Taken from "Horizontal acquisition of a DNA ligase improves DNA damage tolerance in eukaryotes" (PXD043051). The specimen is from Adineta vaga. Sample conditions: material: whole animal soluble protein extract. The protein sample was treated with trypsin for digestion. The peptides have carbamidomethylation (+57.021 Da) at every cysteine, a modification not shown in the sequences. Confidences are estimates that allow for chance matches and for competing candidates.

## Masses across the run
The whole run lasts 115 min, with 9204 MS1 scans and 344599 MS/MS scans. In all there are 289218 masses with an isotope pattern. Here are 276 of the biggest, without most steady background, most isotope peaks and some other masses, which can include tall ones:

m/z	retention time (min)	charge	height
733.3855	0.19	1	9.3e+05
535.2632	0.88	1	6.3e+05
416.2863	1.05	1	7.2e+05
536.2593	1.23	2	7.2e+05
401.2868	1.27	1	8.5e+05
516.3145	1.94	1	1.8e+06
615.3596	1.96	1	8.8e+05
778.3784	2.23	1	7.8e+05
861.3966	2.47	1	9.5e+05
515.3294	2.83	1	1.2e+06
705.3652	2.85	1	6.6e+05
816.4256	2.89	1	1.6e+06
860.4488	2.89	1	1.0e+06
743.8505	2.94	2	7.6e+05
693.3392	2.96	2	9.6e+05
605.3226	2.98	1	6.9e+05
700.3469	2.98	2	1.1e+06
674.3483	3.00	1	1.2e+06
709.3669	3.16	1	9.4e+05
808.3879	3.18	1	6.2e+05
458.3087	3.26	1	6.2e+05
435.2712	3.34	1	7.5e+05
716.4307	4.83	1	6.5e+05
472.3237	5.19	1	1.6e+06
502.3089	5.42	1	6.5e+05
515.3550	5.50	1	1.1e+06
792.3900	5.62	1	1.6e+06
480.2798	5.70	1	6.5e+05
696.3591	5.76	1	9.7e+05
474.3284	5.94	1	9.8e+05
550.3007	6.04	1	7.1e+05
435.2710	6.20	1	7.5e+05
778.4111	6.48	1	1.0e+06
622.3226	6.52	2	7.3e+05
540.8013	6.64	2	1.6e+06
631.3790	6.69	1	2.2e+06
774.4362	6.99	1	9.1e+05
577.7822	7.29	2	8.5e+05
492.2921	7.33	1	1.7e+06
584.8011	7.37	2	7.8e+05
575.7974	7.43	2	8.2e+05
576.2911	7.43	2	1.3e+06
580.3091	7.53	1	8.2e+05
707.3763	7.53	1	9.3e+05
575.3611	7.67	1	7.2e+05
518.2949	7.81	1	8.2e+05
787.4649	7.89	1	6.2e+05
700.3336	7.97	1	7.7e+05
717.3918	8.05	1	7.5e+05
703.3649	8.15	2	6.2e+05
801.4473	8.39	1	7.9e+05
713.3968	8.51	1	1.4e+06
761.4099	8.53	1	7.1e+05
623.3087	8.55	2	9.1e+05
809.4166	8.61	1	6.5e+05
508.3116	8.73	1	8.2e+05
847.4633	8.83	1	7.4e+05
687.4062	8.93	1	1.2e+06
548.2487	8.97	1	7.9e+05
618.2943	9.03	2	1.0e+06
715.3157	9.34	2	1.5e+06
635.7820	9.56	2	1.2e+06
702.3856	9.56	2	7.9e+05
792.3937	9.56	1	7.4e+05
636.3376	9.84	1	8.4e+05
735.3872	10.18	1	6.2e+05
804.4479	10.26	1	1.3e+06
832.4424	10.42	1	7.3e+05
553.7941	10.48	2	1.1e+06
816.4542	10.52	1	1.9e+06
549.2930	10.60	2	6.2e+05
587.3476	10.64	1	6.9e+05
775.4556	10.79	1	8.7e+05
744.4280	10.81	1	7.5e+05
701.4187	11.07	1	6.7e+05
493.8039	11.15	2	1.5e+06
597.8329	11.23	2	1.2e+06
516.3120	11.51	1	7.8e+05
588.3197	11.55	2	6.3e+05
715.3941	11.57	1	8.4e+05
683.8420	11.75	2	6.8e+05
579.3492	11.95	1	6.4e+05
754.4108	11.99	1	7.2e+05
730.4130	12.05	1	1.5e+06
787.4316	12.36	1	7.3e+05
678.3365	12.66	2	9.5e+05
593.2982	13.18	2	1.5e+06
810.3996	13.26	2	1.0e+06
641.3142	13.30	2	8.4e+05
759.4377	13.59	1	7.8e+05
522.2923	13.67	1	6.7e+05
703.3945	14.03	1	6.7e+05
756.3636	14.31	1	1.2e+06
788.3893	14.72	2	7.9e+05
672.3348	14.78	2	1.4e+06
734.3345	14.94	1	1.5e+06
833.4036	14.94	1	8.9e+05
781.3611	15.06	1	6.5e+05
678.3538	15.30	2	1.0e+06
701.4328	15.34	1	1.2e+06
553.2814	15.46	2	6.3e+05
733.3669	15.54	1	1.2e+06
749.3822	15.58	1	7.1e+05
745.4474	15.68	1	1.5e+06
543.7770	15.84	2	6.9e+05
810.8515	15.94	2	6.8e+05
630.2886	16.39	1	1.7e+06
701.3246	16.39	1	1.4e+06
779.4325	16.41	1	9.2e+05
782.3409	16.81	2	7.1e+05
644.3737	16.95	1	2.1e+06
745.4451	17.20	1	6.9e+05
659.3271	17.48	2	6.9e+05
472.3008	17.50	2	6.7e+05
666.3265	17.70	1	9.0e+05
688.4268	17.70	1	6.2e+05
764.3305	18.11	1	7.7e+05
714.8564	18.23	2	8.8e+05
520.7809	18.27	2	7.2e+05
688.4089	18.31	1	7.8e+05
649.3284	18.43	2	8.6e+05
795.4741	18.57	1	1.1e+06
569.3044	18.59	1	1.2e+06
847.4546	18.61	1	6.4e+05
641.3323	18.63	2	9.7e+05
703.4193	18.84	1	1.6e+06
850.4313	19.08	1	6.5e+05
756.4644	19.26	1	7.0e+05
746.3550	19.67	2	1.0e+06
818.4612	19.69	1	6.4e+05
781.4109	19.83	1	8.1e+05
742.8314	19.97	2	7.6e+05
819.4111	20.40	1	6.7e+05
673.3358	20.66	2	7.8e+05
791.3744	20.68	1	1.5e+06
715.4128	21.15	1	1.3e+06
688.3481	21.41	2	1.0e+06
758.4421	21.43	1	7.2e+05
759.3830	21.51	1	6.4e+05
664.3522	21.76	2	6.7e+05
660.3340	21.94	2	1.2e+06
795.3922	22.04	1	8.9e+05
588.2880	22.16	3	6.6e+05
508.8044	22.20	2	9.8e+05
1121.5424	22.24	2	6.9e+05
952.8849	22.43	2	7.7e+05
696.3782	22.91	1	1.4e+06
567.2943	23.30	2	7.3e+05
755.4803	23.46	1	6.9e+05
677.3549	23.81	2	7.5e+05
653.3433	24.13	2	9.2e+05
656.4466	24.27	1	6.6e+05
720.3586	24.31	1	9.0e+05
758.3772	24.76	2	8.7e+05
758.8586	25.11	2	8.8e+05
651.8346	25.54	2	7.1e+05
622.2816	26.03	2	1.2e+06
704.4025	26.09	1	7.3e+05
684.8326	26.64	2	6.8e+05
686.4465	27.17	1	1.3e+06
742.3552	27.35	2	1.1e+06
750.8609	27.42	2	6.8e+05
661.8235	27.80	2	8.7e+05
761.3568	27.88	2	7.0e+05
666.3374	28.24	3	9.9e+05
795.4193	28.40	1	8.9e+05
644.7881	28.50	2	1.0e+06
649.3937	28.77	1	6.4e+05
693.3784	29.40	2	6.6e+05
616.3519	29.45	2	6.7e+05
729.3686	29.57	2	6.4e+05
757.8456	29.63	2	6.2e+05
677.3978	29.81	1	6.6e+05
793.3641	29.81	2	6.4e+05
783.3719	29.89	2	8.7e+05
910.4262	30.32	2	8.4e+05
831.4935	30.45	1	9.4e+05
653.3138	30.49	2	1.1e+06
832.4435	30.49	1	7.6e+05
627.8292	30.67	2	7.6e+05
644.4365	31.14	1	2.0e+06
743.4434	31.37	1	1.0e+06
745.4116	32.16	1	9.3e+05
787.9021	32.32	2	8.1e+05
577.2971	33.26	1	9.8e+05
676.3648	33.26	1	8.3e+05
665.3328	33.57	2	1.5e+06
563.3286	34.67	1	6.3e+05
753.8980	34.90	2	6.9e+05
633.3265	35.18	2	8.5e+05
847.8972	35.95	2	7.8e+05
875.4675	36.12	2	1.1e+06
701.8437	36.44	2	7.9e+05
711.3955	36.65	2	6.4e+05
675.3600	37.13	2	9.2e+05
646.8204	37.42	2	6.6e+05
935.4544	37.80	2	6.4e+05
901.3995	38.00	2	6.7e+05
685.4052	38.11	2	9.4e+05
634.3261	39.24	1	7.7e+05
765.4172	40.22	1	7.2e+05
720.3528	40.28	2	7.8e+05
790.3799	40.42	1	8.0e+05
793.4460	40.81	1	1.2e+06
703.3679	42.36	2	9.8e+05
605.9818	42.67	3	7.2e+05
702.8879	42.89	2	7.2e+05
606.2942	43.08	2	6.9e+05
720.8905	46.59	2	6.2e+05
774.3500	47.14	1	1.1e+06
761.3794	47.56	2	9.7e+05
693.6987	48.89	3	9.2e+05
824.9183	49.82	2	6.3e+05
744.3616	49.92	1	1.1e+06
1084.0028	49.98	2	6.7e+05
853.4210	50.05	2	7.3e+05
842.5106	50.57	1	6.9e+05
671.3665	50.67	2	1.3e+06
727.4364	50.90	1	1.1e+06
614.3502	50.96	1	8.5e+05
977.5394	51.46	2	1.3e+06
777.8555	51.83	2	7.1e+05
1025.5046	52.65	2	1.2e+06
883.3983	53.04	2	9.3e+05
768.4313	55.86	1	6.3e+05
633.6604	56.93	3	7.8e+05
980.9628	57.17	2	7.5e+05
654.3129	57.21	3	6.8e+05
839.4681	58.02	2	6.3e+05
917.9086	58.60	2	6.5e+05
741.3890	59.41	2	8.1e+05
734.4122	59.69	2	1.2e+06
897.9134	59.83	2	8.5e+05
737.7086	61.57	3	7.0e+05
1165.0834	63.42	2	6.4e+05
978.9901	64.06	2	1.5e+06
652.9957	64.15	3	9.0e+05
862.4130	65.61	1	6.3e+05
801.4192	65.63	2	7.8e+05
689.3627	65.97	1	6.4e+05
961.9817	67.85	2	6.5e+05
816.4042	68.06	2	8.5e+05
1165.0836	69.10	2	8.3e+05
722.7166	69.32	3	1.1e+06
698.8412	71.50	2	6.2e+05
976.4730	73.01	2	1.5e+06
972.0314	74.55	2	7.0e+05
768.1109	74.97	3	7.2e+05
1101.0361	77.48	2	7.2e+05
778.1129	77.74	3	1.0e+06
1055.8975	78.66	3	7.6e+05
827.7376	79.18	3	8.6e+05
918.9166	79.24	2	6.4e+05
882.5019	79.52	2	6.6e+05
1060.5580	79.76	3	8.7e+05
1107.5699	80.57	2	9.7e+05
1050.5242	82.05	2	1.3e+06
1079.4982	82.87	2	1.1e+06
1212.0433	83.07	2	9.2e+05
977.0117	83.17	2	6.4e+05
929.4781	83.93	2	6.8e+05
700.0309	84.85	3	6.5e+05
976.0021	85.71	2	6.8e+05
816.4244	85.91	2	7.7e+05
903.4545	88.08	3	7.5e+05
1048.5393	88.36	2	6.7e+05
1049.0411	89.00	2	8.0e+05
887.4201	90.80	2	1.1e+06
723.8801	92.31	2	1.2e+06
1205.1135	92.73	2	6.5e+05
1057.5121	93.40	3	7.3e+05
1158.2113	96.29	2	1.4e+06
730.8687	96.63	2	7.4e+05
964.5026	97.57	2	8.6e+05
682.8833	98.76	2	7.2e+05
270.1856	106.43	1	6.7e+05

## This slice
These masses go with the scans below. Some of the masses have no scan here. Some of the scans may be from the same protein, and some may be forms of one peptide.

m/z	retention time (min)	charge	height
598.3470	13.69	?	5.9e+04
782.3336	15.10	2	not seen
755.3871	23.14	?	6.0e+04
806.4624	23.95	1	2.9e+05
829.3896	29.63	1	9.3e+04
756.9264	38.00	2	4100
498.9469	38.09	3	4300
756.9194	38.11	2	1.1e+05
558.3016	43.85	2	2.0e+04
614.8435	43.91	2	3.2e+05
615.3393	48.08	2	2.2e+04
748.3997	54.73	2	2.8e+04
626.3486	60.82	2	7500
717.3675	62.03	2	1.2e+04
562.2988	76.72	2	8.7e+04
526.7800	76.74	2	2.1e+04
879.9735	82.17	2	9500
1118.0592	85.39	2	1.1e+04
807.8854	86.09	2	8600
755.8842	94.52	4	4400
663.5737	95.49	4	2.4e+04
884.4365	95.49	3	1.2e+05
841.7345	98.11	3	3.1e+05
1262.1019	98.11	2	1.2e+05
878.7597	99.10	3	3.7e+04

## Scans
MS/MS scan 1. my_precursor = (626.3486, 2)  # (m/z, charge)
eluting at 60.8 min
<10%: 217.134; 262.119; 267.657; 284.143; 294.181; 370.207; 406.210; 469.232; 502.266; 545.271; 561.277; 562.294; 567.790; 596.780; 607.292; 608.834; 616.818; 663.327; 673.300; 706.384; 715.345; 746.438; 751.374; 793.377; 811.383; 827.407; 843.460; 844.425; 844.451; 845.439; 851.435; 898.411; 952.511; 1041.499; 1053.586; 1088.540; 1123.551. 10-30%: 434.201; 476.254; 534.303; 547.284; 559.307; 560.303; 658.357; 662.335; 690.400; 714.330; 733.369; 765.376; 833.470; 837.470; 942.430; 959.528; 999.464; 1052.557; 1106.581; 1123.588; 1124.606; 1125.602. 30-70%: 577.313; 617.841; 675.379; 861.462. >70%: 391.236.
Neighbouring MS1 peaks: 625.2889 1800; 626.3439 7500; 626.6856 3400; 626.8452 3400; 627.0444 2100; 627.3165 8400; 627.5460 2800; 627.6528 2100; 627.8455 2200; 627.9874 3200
Call: KATNFLWPFK
ID confidence: secure, 99%
Protein: a variant or close relative of Large ribosomal subunit protein uL30 (XAT740_LOCUS11869, A0A814ERF9, Adineta ricciae)
Fragment annotation:
- 262.12: NF internal
- 294.18: y2
- 391.24: y3
- 434.20: ATNF internal
- 476.25: y7(2+)
- 534.30: a5
- 545.27: b5-NH3
- 562.29: b5
- 577.31: y4
- 617.84: parent-NH3(2+)
- 658.36: b6-NH3
- 675.38: b6
- 690.40: y5
- 833.47: a7
- 837.47: y6
- 843.46: b7-H2O
- 844.43: b7-NH3
- 861.46: b7
- 1052.56: y8
- 1088.54: b9-NH3
- 1106.58: y9-NH3
- 1123.59: y9

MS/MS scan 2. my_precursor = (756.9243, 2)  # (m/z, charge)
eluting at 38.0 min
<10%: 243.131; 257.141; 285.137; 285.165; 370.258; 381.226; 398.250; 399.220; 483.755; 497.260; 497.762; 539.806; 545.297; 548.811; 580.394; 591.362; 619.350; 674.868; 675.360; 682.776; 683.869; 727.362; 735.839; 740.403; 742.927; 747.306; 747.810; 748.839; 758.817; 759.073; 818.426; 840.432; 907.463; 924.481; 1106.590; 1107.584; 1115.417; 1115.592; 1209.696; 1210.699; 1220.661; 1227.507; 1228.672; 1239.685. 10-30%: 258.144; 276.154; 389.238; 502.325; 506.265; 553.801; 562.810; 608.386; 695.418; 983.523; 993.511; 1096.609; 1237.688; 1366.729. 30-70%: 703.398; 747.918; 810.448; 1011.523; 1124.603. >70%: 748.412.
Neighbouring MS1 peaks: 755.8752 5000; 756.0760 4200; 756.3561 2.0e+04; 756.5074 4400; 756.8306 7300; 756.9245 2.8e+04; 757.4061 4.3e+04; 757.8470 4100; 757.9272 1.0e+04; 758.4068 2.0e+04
Call: QRIPLSDNSIIEK
ID confidence: secure, 99%
Protein: Large ribosomal subunit protein uL30 (XAT740_LOCUS11869, A0A814ERF9, Adineta ricciae)
Fragment annotation:
- 243.13: IE internal
- 258.14: y2-H2O
- 276.15: y2
- 285.17: b2
- 370.26: a3
- 381.23: b3-NH3
- 389.24: y3
- 398.25: b3
- 497.26: b9-H2O(2+)
- 497.76: b9-H2O(2+) M+1
- 502.33: y4
- 506.27: b9(2+)
- 553.80: b10-H2O(2+)
- 562.81: b10(2+)
- 580.39: a5
- 591.36: b5-NH3
- 608.39: b5
- 619.35: b11(2+)
- 674.87: b12-H2O(2+)
- 675.36: b12-NH3(2+)
- 683.87: b12(2+)
- 695.42: b6
- 703.40: y6
- 747.92: parent-H2O(2+)
- 748.41: parent-NH3(2+)
- 810.45: b7
- 818.43: y7
- 907.46: b8-NH3
- 924.48: b8
- 983.52: a9
- 993.51: b9-H2O
- 1011.52: b9
- 1096.61: a10
- 1106.59: b10-H2O
- 1107.58: b10-NH3
- 1115.59: y10
- 1124.60: b10
- 1209.70: a11
- 1220.66: b11-NH3
- 1228.67: y11
- 1237.69: b11
- 1366.73: b12

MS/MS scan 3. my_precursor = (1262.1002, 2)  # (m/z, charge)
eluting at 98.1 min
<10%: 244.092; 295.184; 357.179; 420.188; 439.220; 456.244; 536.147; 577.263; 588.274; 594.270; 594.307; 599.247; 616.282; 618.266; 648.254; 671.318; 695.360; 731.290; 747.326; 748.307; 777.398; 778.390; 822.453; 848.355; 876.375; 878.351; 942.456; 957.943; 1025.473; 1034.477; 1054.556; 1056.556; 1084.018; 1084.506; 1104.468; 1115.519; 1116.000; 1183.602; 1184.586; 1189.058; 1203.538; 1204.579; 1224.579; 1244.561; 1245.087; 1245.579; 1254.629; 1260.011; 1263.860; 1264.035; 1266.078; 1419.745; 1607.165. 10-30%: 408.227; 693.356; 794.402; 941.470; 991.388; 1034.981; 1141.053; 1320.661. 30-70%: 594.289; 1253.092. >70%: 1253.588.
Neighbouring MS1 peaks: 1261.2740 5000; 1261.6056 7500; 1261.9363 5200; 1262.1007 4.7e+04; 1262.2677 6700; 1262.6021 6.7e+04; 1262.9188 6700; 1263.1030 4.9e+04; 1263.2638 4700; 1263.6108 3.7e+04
Call: QDIICMEDLVHEVFTVGENFK
ID confidence: probable, 90%
Protein: a variant or close relative of Large ribosomal subunit protein uL30 (XAT740_LOCUS11869, A0A814ERF9, Adineta ricciae)
Fragment annotation:
- 244.09: b2
- 357.18: b3
- 408.23: y3
- 536.15: CMED internal
- 577.26: y5-NH3
- 594.29: y5
- 693.36: y6
- 794.40: y7
- 941.47: y8
- 1084.02: y18(2+)
- 1115.52: b19(2+)
- 1189.06: b20(2+)
- 1253.09: parent-H2O(2+)
- 1253.59: parent-NH3(2+)

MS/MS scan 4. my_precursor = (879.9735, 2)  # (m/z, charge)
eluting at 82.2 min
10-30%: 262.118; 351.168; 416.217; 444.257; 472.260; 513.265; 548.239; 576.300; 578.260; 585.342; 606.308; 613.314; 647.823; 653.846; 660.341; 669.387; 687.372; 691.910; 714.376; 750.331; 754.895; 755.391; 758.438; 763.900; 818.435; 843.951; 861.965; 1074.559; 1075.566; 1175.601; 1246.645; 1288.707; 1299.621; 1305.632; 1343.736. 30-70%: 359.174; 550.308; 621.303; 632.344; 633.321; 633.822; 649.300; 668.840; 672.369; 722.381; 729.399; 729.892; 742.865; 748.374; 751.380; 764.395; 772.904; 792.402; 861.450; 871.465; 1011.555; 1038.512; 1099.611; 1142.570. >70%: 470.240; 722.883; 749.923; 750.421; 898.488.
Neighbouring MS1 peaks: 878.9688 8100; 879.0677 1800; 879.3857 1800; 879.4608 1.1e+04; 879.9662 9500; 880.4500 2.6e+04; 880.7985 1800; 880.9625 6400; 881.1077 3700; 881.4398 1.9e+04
Call: TSLNPFPALSNIDTLR
ID confidence: probable, 90%
Protein: ILEI/PANDER domain-containing protein (KXQ929_LOCUS15579, A0A818ZUW3, Adineta steineri)
Fragment annotation:
- 416.22: b4
- 513.27: b5
- 550.31: y10(2+)
- 632.34: a6
- 660.34: b6
- 672.37: y12(2+)
- 714.38: y6-NH3
- 729.40: y13(2+)
- 818.44: y7
- 871.47: parent-NH3(2+)
- 1099.61: y10
- 1142.57: b11
- 1343.74: y12
Looks chimeric with: FNPLLTNVIVAGMENK (2+), giving b2 262.12, b3 359.17, y5 578.26, b5 585.34, y6 649.30, y8 861.45, y10 1074.56

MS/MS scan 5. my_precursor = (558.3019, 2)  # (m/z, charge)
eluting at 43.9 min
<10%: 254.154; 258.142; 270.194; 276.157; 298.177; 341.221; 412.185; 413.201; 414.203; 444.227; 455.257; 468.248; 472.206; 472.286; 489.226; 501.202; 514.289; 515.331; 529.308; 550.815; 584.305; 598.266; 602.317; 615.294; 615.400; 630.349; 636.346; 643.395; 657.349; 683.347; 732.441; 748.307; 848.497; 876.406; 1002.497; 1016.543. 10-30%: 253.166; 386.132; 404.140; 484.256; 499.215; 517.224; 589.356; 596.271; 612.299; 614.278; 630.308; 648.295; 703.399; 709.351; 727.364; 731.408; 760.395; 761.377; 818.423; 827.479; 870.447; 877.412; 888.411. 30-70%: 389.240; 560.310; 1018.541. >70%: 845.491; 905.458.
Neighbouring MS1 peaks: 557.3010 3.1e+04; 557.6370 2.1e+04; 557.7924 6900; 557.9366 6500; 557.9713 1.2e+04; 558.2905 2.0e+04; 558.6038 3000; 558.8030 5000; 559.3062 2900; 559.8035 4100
Against scan 2, this peptide measures about 397.24 Da lighter. Shared peaks include scan 2's y2, y3, y6 and y7. Shifted by that mass: that scan's b6 to 298.18 (b3 here), b7 to 413.20 (b4 here), b9 to 614.28 (b6 here), b10 to 727.36 (b7 here).
Call: PLSDNSIIEK
ID confidence: secure, 99%
Protein: Large ribosomal subunit protein uL30 (XAT740_LOCUS11869, A0A814ERF9, Adineta ricciae)
Fragment annotation:
- 258.14: y2-H2O
- 276.16: y2
- 298.18: b3
- 389.24: y3
- 404.14: SDNS internal
- 413.20: b4
- 444.23: y8-H2O(2+)
- 589.36: y5
- 596.27: b6-H2O
- 614.28: b6
- 703.40: y6
- 709.35: b7-H2O
- 727.36: b7
- 818.42: y7
- 905.46: y8
- 1018.54: y9

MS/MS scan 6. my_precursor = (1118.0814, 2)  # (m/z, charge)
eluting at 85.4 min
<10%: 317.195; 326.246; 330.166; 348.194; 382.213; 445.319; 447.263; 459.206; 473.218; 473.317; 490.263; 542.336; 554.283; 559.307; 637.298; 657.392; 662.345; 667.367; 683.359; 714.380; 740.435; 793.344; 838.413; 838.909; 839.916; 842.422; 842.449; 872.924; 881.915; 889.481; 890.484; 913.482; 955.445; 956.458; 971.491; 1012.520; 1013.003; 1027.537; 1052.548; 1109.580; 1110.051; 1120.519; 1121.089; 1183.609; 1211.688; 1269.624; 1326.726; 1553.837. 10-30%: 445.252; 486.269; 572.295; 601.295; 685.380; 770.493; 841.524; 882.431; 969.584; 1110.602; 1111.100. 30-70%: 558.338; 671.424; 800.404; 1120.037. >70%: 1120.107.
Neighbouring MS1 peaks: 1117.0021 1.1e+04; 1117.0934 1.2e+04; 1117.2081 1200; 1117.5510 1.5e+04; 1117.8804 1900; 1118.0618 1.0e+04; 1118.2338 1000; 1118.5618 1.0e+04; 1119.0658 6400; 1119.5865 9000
Call: VILFSPTMYNVQQLDPDVR
ID confidence: secure, 99%
Protein: Protein SERAC1 (XAT740_LOCUS19459, A0A814QMZ8, Adineta ricciae)
Fragment annotation:
- 326.25: b3
- 445.32: a4
- 473.32: b4
- 486.27: y4
- 542.34: b5-H2O
- 601.30: y5
- 657.39: b6
- 714.38: y6
- 740.44: b7-H2O
- 838.41: y14(2+)
- 838.91: y14(2+) M+1
- 842.45: y7
- 872.92: y15-H2O(2+)
- 881.92: y15(2+)
- 889.48: b8
- 955.45: y16(2+)
- 1052.55: b9
- 1109.58: parent-NH3(2+)
- 1183.61: y10

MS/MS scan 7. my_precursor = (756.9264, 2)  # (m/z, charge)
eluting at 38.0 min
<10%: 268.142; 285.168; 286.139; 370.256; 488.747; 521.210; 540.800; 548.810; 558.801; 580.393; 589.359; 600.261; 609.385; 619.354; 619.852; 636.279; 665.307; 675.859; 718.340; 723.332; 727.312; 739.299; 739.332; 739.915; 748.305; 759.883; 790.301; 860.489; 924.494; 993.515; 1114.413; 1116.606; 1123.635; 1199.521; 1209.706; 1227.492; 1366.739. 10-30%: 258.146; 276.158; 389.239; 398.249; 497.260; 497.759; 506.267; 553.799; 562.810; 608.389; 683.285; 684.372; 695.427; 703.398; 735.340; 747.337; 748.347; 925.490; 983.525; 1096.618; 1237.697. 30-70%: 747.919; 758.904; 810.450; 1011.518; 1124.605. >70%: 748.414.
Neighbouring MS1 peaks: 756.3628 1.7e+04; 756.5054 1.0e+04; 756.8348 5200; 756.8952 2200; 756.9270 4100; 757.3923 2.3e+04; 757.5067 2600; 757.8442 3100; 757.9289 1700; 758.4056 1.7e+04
The same precursor as scan 2 and at about the same time. Shared peaks include scan 2's b10, b10(2+), b11, b11(2+), b12, y2, y3 and y6.
Call: QRIPLSDNSIIEK
ID confidence: secure, 99%
Protein: Large ribosomal subunit protein uL30 (XAT740_LOCUS11869, A0A814ERF9, Adineta ricciae)
Fragment annotation:
- 258.15: y2-H2O
- 268.14: b2-NH3
- 276.16: y2
- 285.17: b2
- 370.26: a3
- 389.24: y3
- 398.25: b3
- 497.26: b9-H2O(2+)
- 497.76: b9-NH3(2+)
- 506.27: b9(2+)
- 553.80: b10-H2O(2+)
- 562.81: b10(2+)
- 580.39: a5
- 589.36: y5
- 608.39: b5
- 619.35: b11(2+)
- 619.85: b11(2+) M+1
- 695.43: b6
- 703.40: y6
- 747.92: parent-H2O(2+)
- 748.41: parent-NH3(2+)
- 810.45: b7
- 924.49: b8
- 983.53: a9
- 993.52: b9-H2O
- 1011.52: b9
- 1096.62: a10
- 1124.61: b10
- 1209.71: a11
- 1237.70: b11
- 1366.74: b12

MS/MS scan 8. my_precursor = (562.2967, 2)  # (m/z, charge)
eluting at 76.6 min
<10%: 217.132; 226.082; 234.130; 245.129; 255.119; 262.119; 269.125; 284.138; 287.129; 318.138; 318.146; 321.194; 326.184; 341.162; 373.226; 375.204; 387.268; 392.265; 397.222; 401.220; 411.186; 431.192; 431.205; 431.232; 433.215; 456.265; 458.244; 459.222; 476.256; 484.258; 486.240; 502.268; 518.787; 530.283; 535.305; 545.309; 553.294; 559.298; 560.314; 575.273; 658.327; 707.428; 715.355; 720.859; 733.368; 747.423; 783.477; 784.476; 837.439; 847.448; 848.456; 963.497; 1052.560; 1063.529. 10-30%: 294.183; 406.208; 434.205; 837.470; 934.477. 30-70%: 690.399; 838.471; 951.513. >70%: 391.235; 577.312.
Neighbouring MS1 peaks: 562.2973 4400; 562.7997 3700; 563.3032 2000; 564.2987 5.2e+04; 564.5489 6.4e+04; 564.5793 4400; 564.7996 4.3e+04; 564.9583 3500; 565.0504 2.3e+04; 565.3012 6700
Compared with scan 1, this peptide measures about 128.10 Da lighter. Shared peaks include that scan's y2, y3, y4, y5, y6, y7(2+) and y8. Shifted by that mass: that scan's b7 to 733.37 (b6 here).
Call: ATNFLWPFK
ID confidence: probable, 90%
Protein: a variant or close relative of Large ribosomal subunit protein uL30 (XAT740_LOCUS11869, A0A814ERF9, Adineta ricciae)
Fragment annotation:
- 217.13: PF-CO internal
- 245.13: PF internal
- 262.12: NF internal
- 269.13: b3-H2O
- 284.14: WP internal
- 294.18: y2
- 373.23: y3-H2O
- 375.20: NFL internal
- 391.24: y3
- 397.22: LWP internal
- 406.21: a4
- 434.21: b4
- 476.26: y7(2+)
- 553.29: parent-H2O(2+)
- 577.31: y4
- 690.40: y5
- 715.36: b6-H2O
- 733.37: b6
- 837.47: y6
- 934.48: y7-NH3
- 951.51: y7
- 1052.56: y8

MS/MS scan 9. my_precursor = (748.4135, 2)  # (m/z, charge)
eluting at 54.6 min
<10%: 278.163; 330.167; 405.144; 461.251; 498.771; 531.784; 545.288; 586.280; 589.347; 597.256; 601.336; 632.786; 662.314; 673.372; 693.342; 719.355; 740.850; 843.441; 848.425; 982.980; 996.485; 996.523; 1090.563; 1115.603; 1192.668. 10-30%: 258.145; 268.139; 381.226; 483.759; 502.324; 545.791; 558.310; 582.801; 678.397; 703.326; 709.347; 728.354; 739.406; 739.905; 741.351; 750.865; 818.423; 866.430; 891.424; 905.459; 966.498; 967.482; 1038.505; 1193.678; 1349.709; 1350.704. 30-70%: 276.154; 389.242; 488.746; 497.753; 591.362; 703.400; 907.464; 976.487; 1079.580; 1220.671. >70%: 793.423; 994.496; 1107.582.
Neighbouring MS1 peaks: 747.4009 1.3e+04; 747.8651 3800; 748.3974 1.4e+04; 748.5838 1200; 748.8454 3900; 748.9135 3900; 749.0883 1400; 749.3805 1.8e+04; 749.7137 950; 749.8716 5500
Against scan 2, this peptide measures about 17.02 Da lighter. The peaks in common include that scan's y2, y3, y4, y6, y7 and y10. Shifted by that mass: scan 2's b2 to 268.14, b3 to 381.23, b5 to 591.36, b6 to 678.40, b7 to 793.42.
Call: (pyro)-QRIPLSDNSIIEK
ID confidence: secure, 99%
Protein: Large ribosomal subunit protein uL30 (XAT740_LOCUS11869, A0A814ERF9, Adineta ricciae)
Fragment annotation:
- 258.15: y2-H2O
- 268.14: b2
- 276.15: y2
- 381.23: b3
- 389.24: y3
- 461.25: b4-NH3
- 488.75: b9-H2O(2+)
- 497.75: b9(2+)
- 502.32: y4
- 545.29: b10-H2O(2+)
- 591.36: b5
- 678.40: b6
- 703.40: y6
- 739.41: parent-H2O(2+)
- 739.91: parent-NH3(2+)
- 793.42: b7
- 818.42: y7
- 905.46: y8
- 907.46: b8
- 966.50: a9
- 976.49: b9-H2O
- 994.50: b9
- 1079.58: a10
- 1090.56: b10-NH3
- 1107.58: b10
- 1115.60: y10
- 1192.67: a11
- 1193.68: a11 M+1
- 1220.67: b11
- 1349.71: b12
- 1350.70: b12 M+1

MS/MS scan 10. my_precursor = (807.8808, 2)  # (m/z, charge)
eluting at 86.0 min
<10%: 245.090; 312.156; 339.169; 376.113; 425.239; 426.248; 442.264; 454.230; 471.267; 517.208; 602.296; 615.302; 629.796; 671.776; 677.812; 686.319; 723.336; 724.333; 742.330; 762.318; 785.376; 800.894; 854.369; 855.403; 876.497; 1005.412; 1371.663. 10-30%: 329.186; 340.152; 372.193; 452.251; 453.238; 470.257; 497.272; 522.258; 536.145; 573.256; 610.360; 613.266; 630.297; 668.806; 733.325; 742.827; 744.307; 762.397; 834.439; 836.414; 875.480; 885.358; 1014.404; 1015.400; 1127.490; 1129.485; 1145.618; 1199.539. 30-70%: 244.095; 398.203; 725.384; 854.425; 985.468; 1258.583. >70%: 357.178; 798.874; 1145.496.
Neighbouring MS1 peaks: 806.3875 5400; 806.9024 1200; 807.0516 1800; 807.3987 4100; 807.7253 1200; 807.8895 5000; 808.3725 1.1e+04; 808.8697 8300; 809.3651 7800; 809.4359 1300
Call: QDIICMEDLVHEI
ID confidence: secure, 99%
Protein: Large ribosomal subunit protein uL30 (XAT740_LOCUS11869, A0A814ERF9, Adineta ricciae)
Fragment annotation:
- 244.10: b2
- 329.19: a3
- 339.17: b3-H2O
- 340.15: b3-NH3
- 357.18: b3
- 398.20: y3
- 442.26: a4
- 452.25: b4-H2O
- 453.24: b4-NH3
- 470.26: b4
- 497.27: y4
- 573.26: y9(2+)
- 602.30: a5
- 610.36: y5
- 613.27: b5-NH3
- 629.80: y10(2+)
- 630.30: b5
- 668.81: b11-H2O(2+)
- 677.81: b11(2+)
- 725.38: y6
- 733.33: b12-H2O(2+)
- 742.33: b12(2+)
- 742.83: b12(2+) M+1
- 744.31: b6-NH3
- 798.87: parent-H2O(2+)
- 836.41: y7-H2O
- 854.43: y7
- 985.47: y8
- 1005.41: b8
- 1127.49: y9-H2O
- 1145.50: y9
- 1199.54: b10-H2O
- 1258.58: y10
- 1371.66: y11

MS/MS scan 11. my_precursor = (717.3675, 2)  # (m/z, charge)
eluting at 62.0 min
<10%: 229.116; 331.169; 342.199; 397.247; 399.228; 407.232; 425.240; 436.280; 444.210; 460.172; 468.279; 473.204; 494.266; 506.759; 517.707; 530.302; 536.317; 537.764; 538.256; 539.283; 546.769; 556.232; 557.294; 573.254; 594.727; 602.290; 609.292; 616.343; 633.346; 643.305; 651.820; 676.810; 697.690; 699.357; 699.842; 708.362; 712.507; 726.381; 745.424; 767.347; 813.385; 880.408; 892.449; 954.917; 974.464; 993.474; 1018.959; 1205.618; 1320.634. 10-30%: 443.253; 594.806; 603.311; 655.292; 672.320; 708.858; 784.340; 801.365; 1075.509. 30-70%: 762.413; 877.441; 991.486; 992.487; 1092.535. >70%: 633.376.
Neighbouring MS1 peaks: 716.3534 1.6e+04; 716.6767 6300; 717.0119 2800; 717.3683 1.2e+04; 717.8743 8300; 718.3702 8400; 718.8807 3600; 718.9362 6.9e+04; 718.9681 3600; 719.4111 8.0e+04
Call: LDITNDEPTFIR
ID confidence: secure, 99%
Protein: Pseudouridine synthase I TruA alpha/beta domain-containing protein (XAT740_LOCUS32381, A0A815IMK5, Adineta ricciae)
Fragment annotation:
- 229.12: b2
- 342.20: b3
- 425.24: b4-H2O
- 443.25: b4
- 444.21: DITN internal
- 536.32: y4
- 537.76: y9-H2O(2+)
- 538.26: y9-NH3(2+)
- 539.28: b5-H2O
- 546.77: y9(2+)
- 557.29: b5
- 594.81: y10-NH3(2+)
- 603.31: y10(2+)
- 616.34: y5-NH3
- 633.38: y5
- 651.82: y11-H2O(2+)
- 655.29: b6-NH3
- 672.32: b6
- 708.36: parent-H2O(2+)
- 708.86: parent-NH3(2+)
- 762.41: y6
- 784.34: b7-NH3
- 801.37: b7
- 877.44: y7
- 880.41: b8-H2O
- 974.46: y8-NH3
- 991.49: y8
- 992.49: y8 M+1
- 1075.51: y9-NH3
- 1092.54: y9
- 1205.62: y10
- 1320.63: y11

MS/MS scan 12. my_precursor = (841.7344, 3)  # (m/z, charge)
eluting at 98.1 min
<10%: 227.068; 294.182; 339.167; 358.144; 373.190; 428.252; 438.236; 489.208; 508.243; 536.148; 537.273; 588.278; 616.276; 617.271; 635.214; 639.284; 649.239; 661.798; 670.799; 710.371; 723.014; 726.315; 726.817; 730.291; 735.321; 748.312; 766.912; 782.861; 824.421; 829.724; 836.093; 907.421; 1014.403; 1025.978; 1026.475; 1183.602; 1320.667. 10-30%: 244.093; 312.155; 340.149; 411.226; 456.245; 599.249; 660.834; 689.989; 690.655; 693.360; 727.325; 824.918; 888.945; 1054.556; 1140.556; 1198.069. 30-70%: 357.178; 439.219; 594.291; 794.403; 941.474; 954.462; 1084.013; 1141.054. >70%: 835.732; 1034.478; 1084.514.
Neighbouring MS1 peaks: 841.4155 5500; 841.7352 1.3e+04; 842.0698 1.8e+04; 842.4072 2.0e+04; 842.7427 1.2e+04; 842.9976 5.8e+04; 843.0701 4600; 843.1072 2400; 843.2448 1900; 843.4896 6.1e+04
Same neutral mass as scan 3, at another charge and at about the same time. The peaks in common include scan 3's b2, b3, y5, y6, y7, y8 and y18(2+).
Call: QDIICMEDLVHEVFTVGENFK
ID confidence: probable, 90%
Protein: a variant or close relative of Large ribosomal subunit protein uL30 (XAT740_LOCUS11869, A0A814ERF9, Adineta ricciae)
Fragment annotation:
- 227.07: b2-NH3
- 244.09: b2
- 294.18: y2
- 339.17: b3-H2O
- 340.15: b3-NH3
- 357.18: b3
- 536.15: CMED internal
- 537.27: y4
- 594.29: y5
- 693.36: y6
- 723.01: y18(3+)
- 782.86: b13-H2O(2+)
- 794.40: y7
- 835.73: parent-H2O(3+)
- 907.42: b15-NH3(2+)
- 941.47: y8
- 1084.01: y18(2+)
- 1084.51: y18(2+) M+1
- 1140.56: y19(2+)
- 1141.05: y19(2+) M+1
- 1198.07: y20(2+)

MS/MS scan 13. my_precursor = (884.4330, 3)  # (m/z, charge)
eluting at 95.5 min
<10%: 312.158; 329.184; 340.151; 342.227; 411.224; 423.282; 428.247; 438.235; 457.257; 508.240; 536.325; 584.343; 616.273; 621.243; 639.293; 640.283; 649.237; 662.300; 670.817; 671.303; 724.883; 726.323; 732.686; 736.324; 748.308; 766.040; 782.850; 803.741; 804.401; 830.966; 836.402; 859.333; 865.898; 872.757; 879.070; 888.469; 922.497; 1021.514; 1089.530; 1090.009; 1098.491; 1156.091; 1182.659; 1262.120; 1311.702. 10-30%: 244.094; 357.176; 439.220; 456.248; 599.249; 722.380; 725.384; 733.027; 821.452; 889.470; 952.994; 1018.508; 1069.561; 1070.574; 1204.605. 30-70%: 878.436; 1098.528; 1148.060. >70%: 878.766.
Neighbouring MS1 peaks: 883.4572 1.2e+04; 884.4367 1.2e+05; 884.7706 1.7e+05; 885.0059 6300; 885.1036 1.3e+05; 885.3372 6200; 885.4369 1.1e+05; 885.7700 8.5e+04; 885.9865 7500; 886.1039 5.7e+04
Relative to scan 3, the neutral mass is about 128.09 Da heavier. Shared peaks include that scan's b2 and b3. Moved by the same mass: scan 3's y3 to 536.33 (y4 here), y5 to 722.38 (y6 here), y6 to 821.45 (y7 here), y7 to 922.50 (y8 here), y8 to 1069.56 (y9 here).
Call: QDIICMEDLVHEVFTVGENFKK
ID confidence: probable, 85%
Other possibilities: something unlisted [outside chance, 15%]
Protein: a variant or close relative of Large ribosomal subunit protein uL30 (XAT740_LOCUS11869, A0A814ERF9, Adineta ricciae)
Fragment annotation:
- 244.09: b2
- 329.18: a3
- 340.15: b3-NH3
- 357.18: b3
- 411.22: y7(2+)
- 536.33: y4
- 722.38: y6
- 782.85: b13-H2O(2+)
- 821.45: y7
- 878.44: parent-H2O(3+)
- 878.77: parent-NH3(3+)
- 922.50: y8
- 1069.56: y9
- 1070.57: y9 M+1
- 1148.06: y19(2+)
- 1204.61: y20(2+)
- 1262.12: y21(2+)

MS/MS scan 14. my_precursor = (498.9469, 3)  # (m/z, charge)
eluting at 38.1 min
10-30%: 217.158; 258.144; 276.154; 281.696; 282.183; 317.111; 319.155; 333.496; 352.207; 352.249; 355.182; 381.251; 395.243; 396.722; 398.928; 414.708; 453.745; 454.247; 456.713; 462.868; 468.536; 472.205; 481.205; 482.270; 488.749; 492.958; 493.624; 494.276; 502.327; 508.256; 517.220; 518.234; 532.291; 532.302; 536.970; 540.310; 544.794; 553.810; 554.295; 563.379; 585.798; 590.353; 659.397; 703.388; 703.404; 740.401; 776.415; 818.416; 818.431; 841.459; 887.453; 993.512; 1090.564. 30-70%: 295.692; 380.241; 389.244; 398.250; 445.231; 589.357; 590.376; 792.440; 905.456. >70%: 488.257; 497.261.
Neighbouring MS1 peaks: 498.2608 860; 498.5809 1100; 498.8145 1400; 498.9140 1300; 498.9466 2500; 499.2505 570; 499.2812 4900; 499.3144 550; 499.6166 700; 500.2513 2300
Call: not identified

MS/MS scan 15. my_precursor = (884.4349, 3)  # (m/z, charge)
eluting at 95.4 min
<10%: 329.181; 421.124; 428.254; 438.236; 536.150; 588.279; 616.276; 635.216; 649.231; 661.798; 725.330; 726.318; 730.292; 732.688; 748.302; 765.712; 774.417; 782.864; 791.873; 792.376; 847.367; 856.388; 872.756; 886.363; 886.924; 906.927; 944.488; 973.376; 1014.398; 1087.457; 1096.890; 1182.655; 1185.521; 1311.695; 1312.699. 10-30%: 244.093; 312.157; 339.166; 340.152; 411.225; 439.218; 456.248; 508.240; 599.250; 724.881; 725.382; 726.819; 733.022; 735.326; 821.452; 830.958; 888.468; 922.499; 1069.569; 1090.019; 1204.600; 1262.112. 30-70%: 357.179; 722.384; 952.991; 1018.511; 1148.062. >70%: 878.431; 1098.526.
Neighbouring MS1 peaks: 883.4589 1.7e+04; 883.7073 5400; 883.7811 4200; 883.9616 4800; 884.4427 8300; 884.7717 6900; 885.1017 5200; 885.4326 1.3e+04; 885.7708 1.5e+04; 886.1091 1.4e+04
Same precursor as scan 13 and at about the same time. The peaks in common include that scan's b3, y6, y7, y8, y9, y19(2+), y20(2+) and y21(2+).
Call: QDIICMEDLVHEVFTVGENFKK
ID confidence: probable, 90%
Protein: a variant or close relative of Large ribosomal subunit protein uL30 (XAT740_LOCUS11869, A0A814ERF9, Adineta ricciae)
Fragment annotation:
- 244.09: b2
- 329.18: a3
- 339.17: b3-H2O
- 340.15: b3-NH3
- 357.18: b3
- 421.12: CME internal
- 536.15: CMED internal
- 722.38: y6
- 765.71: y19(3+)
- 782.86: b13-H2O(2+)
- 791.87: b13(2+)
- 792.38: b13(2+) M+1
- 821.45: y7
- 856.39: b14-H2O(2+)
- 878.43: parent-H2O(3+)
- 906.93: b15-H2O(2+)
- 922.50: y8
- 1069.57: y9
- 1148.06: y19(2+)
- 1204.60: y20(2+)
- 1262.11: y21(2+)

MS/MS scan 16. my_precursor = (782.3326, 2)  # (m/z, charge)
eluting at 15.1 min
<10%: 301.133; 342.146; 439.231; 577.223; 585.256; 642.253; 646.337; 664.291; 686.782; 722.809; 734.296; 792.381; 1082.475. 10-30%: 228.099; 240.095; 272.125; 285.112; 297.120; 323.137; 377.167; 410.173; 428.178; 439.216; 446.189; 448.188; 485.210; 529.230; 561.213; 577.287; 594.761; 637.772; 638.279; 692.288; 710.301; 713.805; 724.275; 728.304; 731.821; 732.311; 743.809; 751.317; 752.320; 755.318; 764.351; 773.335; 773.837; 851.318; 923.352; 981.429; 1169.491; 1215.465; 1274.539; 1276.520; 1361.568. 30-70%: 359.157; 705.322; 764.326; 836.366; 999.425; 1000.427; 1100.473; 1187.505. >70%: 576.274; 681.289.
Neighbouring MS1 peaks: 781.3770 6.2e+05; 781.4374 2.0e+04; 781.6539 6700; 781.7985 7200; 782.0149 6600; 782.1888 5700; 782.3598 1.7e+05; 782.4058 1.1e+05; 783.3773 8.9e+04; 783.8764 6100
Call: TTSSSTYMEHYEK
ID confidence: secure, 99%
Protein: ILEI/PANDER domain-containing protein (KXQ929_LOCUS15579, A0A818ZUW3, Adineta steineri)
Fragment annotation:
- 272.13: b3-H2O
- 359.16: b4-H2O
- 377.17: b4
- 410.17: y6-NH3(2+)
- 439.22: y3
- 446.19: b5-H2O
- 561.21: YMEH internal
- 576.27: y4
- 585.26: y9-H2O(2+)
- 637.77: y10(2+)
- 638.28: y10(2+) M+1
- 681.29: y11(2+)
- 705.32: y5
- 710.30: b7-H2O
- 722.81: y12-H2O(2+)
- 728.30: b7
- 773.34: parent-H2O(2+)
- 773.84: parent-H2O(2+) M+1
- 836.37: y6
- 999.43: y7
- 1100.47: y8
- 1169.49: y9-H2O
- 1187.51: y9
- 1274.54: y10
- 1361.57: y11

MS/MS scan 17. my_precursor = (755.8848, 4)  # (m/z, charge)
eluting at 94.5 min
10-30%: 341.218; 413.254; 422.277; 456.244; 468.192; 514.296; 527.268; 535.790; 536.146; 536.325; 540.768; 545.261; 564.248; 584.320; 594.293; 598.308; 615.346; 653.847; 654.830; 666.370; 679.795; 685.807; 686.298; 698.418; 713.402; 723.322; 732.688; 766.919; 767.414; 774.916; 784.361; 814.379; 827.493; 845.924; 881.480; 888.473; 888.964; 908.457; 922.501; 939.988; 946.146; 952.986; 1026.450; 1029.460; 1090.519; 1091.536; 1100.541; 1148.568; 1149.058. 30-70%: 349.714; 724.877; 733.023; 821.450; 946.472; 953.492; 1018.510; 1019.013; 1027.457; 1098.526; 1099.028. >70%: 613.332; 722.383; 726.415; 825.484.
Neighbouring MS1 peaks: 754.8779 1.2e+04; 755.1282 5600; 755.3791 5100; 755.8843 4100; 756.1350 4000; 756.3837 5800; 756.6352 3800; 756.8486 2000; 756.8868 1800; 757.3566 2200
Against scan 15, this peptide measures about 369.23 Da heavier. Recurring here: scan 15's y6, y7 and y8. Shifted by that mass: that scan's b2 to 613.33 (b6 here), b3 to 726.42 (b7 here).
Call: ALGKQDIICMEDLVHEVFTVGENFKK
ID confidence: probable, 90%
Protein: a variant or close relative of Large ribosomal subunit protein uL30 (XAT740_LOCUS11869, A0A814ERF9, Adineta ricciae)
Fragment annotation:
- 422.28: y3
- 536.15: CMED internal
- 536.33: y4
- 613.33: b6
- 698.42: a7
- 722.38: y6
- 726.42: b7
- 767.41: y13(2+)
- 821.45: y7
- 881.48: y15(2+)
- 922.50: y8
- 946.15: y24(3+)
- 1091.54: y18(2+)
- 1100.54: b19(2+)

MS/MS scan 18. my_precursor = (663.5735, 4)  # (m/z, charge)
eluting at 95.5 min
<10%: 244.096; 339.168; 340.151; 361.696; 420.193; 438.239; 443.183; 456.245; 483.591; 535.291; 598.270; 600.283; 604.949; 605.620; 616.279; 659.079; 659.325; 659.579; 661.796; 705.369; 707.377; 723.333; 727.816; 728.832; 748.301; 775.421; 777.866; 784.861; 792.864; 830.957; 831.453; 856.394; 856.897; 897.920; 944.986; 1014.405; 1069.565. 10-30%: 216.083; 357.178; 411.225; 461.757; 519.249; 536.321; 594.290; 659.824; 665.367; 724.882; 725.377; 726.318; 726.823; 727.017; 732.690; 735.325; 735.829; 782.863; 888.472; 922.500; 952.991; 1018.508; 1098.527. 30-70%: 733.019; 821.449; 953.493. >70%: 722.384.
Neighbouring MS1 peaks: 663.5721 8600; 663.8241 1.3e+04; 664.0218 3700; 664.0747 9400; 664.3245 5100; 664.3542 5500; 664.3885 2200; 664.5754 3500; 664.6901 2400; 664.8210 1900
The same neutral mass as scan 13, at another charge and at about the same time. Shared peaks include scan 13's b2, b3, y4, y6, y7, y7(2+), y8 and y9.
Call: QDIICMEDLVHEVFTVGENFKK
ID confidence: probable, 90%
Protein: a variant or close relative of Large ribosomal subunit protein uL30 (XAT740_LOCUS11869, A0A814ERF9, Adineta ricciae)
Fragment annotation:
- 244.10: b2
- 339.17: b3-H2O
- 340.15: b3-NH3
- 357.18: b3
- 361.70: y6(2+)
- 411.23: y7(2+)
- 461.76: y8(2+)
- 535.29: y9(2+)
- 536.32: y4
- 659.08: parent-H2O(4+)
- 659.33: parent-NH3(4+)
- 659.58: parent-NH3(4+) M+1
- 659.82: parent-NH3(4+) M+2
- 665.37: y5
- 705.37: y6-NH3
- 722.38: y6
- 782.86: b13-H2O(2+)
- 821.45: y7
- 856.39: b14-H2O(2+)
- 856.90: b14-NH3(2+)
- 922.50: y8
- 1069.57: y9

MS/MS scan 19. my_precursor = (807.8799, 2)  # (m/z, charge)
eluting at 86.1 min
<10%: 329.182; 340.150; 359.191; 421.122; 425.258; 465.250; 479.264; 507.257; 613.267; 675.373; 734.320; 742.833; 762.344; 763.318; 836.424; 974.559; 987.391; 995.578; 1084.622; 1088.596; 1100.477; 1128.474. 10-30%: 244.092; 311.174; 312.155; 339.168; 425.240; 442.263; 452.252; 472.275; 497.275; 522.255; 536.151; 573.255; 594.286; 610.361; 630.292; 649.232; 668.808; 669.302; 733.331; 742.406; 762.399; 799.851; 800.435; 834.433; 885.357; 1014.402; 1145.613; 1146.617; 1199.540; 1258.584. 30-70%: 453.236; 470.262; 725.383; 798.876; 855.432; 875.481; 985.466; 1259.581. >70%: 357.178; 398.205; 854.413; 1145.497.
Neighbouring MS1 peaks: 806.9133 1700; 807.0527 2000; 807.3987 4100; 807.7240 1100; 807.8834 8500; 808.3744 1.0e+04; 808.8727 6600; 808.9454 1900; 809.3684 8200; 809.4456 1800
The same precursor as scan 10 and at about the same time. The peaks in common include scan 10's y3, y4, y5, y6, y8, y9, y9(2+) and y10.
Call: QDIICMEDLVHEI
ID confidence: secure, 99%
Protein: Large ribosomal subunit protein uL30 (XAT740_LOCUS11869, A0A814ERF9, Adineta ricciae)
Fragment annotation:
- 244.09: b2
- 329.18: a3
- 339.17: b3-H2O
- 340.15: b3-NH3
- 357.18: b3
- 398.21: y3
- 421.12: CME internal
- 442.26: a4
- 452.25: b4-H2O
- 453.24: b4-NH3
- 470.26: b4
- 479.26: y4-H2O
- 497.28: y4
- 536.15: CMED internal
- 573.26: y9(2+)
- 610.36: y5
- 613.27: b5-NH3
- 630.29: b5
- 668.81: b11-H2O(2+)
- 669.30: b11-NH3(2+)
- 725.38: y6
- 733.33: b12-H2O(2+)
- 798.88: parent-H2O(2+)
- 836.42: y7-H2O
- 985.47: y8
- 987.39: b8-H2O
- 1100.48: b9-H2O
- 1145.50: y9
- 1199.54: b10-H2O
- 1258.58: y10

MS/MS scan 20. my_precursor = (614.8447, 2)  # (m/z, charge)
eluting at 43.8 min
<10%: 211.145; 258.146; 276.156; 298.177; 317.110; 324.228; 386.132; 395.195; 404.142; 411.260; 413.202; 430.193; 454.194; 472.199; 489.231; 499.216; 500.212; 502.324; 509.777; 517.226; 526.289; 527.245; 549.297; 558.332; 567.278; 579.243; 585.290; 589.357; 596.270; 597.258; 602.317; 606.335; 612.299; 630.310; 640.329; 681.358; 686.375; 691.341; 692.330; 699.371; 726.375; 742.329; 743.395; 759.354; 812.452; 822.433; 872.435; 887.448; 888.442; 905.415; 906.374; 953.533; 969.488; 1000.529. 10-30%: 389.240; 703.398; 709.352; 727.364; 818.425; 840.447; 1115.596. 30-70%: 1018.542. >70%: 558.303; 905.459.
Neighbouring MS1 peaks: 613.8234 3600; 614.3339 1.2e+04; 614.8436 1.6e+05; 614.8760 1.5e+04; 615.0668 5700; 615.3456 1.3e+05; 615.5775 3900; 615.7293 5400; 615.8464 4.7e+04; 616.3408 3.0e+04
Relative to scan 5, this peptide measures about 113.09 Da heavier. The peaks in common include scan 5's y2, y3, y5, y6, y7, y8 and y9. Shifted by that mass: that scan's b3 to 411.26 (b4 here), b4 to 526.29 (b5 here), b6 to 727.36 (b7 here), b7 to 840.45 (b8 here).
Call: IPLSDNSIIEK
ID confidence: secure, 99%
Protein: Large ribosomal subunit protein uL30 (XAT740_LOCUS11869, A0A814ERF9, Adineta ricciae)
Fragment annotation:
- 211.15: b2
- 258.15: y2-H2O
- 276.16: y2
- 298.18: PLS internal
- 317.11: SDN internal
- 324.23: b3
- 389.24: y3
- 404.14: SDNS internal
- 411.26: b4
- 413.20: PLSD internal
- 430.19: LSDN internal
- 502.32: y4
- 509.78: y9(2+)
- 526.29: b5
- 527.25: PLSDN internal
- 549.30: y10-H2O(2+)
- 558.30: y10(2+)
- 589.36: y5
- 606.34: parent-NH3(2+)
- 640.33: b6
- 686.38: y6-NH3
- 699.37: a7
- 703.40: y6
- 709.35: b7-H2O
- 727.36: b7
- 812.45: a8
- 818.43: y7
- 822.43: b8-H2O
- 840.45: b8
- 887.45: y8-H2O
- 905.46: y8
- 953.53: b9
- 1000.53: y9-H2O
- 1018.54: y9
- 1115.60: y10

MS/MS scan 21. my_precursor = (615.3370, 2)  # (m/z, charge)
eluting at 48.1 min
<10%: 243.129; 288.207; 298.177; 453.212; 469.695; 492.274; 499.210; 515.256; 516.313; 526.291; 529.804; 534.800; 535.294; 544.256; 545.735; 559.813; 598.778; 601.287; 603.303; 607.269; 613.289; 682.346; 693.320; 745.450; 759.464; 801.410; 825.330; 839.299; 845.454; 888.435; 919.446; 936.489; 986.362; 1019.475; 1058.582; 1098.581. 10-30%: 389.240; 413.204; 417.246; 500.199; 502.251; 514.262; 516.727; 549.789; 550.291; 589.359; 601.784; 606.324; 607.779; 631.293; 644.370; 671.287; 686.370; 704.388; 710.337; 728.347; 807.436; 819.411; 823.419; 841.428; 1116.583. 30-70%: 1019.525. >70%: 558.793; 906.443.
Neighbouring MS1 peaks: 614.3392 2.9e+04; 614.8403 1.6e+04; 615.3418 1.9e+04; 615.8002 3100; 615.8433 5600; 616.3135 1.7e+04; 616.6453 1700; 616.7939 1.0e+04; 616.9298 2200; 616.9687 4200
Against scan 20, the neutral mass is about 0.98 Da heavier. Recurring here: that scan's b5, y3 and y5. Shifted by that mass: scan 20's b7 to 728.35, b8 to 841.43, y6 to 704.39, y7 to 819.41, y8 to 906.44.
Call: IPLSDN(deam)SIIEK
ID confidence: secure, 99%
Protein: Large ribosomal subunit protein uL30 (XAT740_LOCUS11869, A0A814ERF9, Adineta ricciae)
Fragment annotation:
- 298.18: PLS internal
- 389.24: y3
- 413.20: PLSD internal
- 526.29: b5
- 549.79: y10-H2O(2+)
- 558.79: y10(2+)
- 589.36: y5
- 606.32: parent-H2O(2+)
- 686.37: y6-H2O
- 704.39: y6
- 710.34: b7-H2O
- 728.35: b7
- 801.41: y7-H2O
- 819.41: y7
- 823.42: b8-H2O
- 841.43: b8
- 888.44: y8-H2O
- 906.44: y8
- 1019.53: y9
- 1098.58: y10-H2O
- 1116.58: y10

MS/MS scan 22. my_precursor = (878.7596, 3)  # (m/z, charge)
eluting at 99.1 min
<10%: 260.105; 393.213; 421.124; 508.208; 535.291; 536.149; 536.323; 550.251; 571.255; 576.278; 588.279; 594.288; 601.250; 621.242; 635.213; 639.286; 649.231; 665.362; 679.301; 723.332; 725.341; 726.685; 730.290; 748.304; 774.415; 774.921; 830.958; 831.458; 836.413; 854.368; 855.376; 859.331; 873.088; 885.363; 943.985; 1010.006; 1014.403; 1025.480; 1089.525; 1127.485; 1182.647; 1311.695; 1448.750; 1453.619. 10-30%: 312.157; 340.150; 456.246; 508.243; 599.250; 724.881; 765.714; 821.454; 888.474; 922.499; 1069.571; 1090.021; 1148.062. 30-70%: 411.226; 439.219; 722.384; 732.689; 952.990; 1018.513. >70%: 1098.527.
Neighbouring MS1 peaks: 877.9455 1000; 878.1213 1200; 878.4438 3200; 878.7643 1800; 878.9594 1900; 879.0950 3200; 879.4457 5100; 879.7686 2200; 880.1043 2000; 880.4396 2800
Against scan 18, the neutral mass is about 17.01 Da lighter. Shared peaks include scan 18's y4, y5, y6, y7, y7(2+), y8, y9 and y9(2+).
Call: (pyro)-QDIICMEDLVHEVFTVGENFKK
ID confidence: probable, 85%
Other possibilities: something unlisted [outside chance, 15%]
Protein: a variant or close relative of Large ribosomal subunit protein uL30 (XAT740_LOCUS11869, A0A814ERF9, Adineta ricciae)
Fragment annotation:
- 312.16: a3
- 340.15: b3
- 411.23: y7(2+)
- 421.12: CME internal
- 535.29: y9(2+)
- 536.15: CMED internal
- 536.32: y4
- 665.36: y5
- 722.38: y6
- 765.71: y19(3+)
- 821.45: y7
- 873.09: parent-NH3(3+)
- 922.50: y8
- 1069.57: y9
- 1148.06: y19(2+)

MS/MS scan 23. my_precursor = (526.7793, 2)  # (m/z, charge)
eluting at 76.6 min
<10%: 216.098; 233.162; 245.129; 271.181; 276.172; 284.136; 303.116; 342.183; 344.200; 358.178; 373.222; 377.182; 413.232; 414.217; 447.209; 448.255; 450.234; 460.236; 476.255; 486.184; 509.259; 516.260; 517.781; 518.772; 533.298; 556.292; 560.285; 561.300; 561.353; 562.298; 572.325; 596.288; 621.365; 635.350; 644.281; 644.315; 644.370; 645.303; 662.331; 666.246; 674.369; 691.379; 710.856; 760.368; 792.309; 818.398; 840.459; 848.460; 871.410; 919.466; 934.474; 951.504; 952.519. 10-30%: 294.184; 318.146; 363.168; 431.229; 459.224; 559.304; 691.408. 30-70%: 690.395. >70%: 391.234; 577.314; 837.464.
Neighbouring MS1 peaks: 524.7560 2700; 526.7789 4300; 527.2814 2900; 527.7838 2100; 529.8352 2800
Against scan 8, this peptide measures about 71.03 Da lighter. The two peak together, so the shorter may have broken off the longer in the ion source. Recurring here: scan 8's y2, y3, y4, y5, y6 and y7. Moved by the same mass: that scan's b4 to 363.17 (b3 here), b6 to 662.33 (b5 here).
Call: TNFLWPFK
ID confidence: secure, 99%
Protein: a variant or close relative of Large ribosomal subunit protein uL30 (XAT740_LOCUS11869, A0A814ERF9, Adineta ricciae)
Fragment annotation:
- 216.10: b2
- 245.13: PF internal
- 276.17: y2-H2O
- 294.18: y2
- 363.17: b3
- 373.22: y3-H2O
- 391.23: y3
- 448.26: a4
- 459.22: b4-NH3
- 476.26: b4
- 517.78: parent-H2O(2+)
- 559.30: y4-H2O
- 560.29: y4-NH3
- 577.31: y4
- 644.32: b5-H2O
- 645.30: b5-NH3
- 662.33: b5
- 690.40: y5
- 837.46: y6
- 934.47: y7-NH3
- 951.50: y7

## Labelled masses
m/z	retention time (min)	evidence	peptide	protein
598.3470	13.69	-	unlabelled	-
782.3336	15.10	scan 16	TTSSSTYMEHYEK	ILEI/PANDER domain-containing protein (A0A818ZUW3)
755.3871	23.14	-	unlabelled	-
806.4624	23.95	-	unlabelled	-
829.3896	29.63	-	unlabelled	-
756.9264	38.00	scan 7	QRIPLSDNSIIEK	Large ribosomal subunit protein uL30 (A0A814ERF9)
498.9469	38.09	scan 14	unlabelled	-
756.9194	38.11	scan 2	QRIPLSDNSIIEK	Large ribosomal subunit protein uL30 (A0A814ERF9)
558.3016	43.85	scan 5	PLSDNSIIEK	Large ribosomal subunit protein uL30 (A0A814ERF9)
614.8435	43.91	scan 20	IPLSDNSIIEK	Large ribosomal subunit protein uL30 (A0A814ERF9)
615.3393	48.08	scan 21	IPLSDN(deam)SIIEK	Large ribosomal subunit protein uL30 (A0A814ERF9)
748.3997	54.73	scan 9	(pyro)-QRIPLSDNSIIEK	Large ribosomal subunit protein uL30 (A0A814ERF9)
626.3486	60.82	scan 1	KATNFLWPFK	a variant or close relative of Large ribosomal subunit protein uL30 (A0A814ERF9)
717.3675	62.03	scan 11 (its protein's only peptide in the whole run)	LDITNDEPTFIR	Pseudouridine synthase I TruA alpha/beta domain-containing protein (A0A815IMK5) (rests on one peptide)
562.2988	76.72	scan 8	ATNFLWPFK	a variant or close relative of Large ribosomal subunit protein uL30 (A0A814ERF9)
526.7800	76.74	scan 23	TNFLWPFK	a variant or close relative of Large ribosomal subunit protein uL30 (A0A814ERF9)
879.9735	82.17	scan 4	TSLNPFPALSNIDTLR	ILEI/PANDER domain-containing protein (A0A818ZUW3)
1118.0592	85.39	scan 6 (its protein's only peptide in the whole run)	VILFSPTMYNVQQLDPDVR	Protein SERAC1 (A0A814QMZ8) (rests on one peptide)
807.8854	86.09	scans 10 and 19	QDIICMEDLVHEI	Large ribosomal subunit protein uL30 (A0A814ERF9)
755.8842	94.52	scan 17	ALGKQDIICMEDLVHEVFTVGENFKK	a variant or close relative of Large ribosomal subunit protein uL30 (A0A814ERF9)
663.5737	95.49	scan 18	QDIICMEDLVHEVFTVGENFKK	a variant or close relative of Large ribosomal subunit protein uL30 (A0A814ERF9)
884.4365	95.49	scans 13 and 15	QDIICMEDLVHEVFTVGENFKK	a variant or close relative of Large ribosomal subunit protein uL30 (A0A814ERF9)
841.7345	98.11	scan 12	QDIICMEDLVHEVFTVGENFK	a variant or close relative of Large ribosomal subunit protein uL30 (A0A814ERF9)
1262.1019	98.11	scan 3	QDIICMEDLVHEVFTVGENFK	a variant or close relative of Large ribosomal subunit protein uL30 (A0A814ERF9)
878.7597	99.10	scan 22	(pyro)-QDIICMEDLVHEVFTVGENFKK	a variant or close relative of Large ribosomal subunit protein uL30 (A0A814ERF9)

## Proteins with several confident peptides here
- Scans 1, 2, 3, 5, 7, 8, 9, 10, 12, 13, 15, 17, 18, 19, 20, 21, 22 and 23: 10 peptides of Large ribosomal subunit protein uL30 (XAT740_LOCUS11869, A0A814ERF9, Adineta ricciae) or of its close relatives.
- Scans 4 and 16: 2 peptides of ILEI/PANDER domain-containing protein (KXQ929_LOCUS15579, A0A818ZUW3, Adineta steineri). These scans cover residues 557-569 and 715-730 of its 837 residues.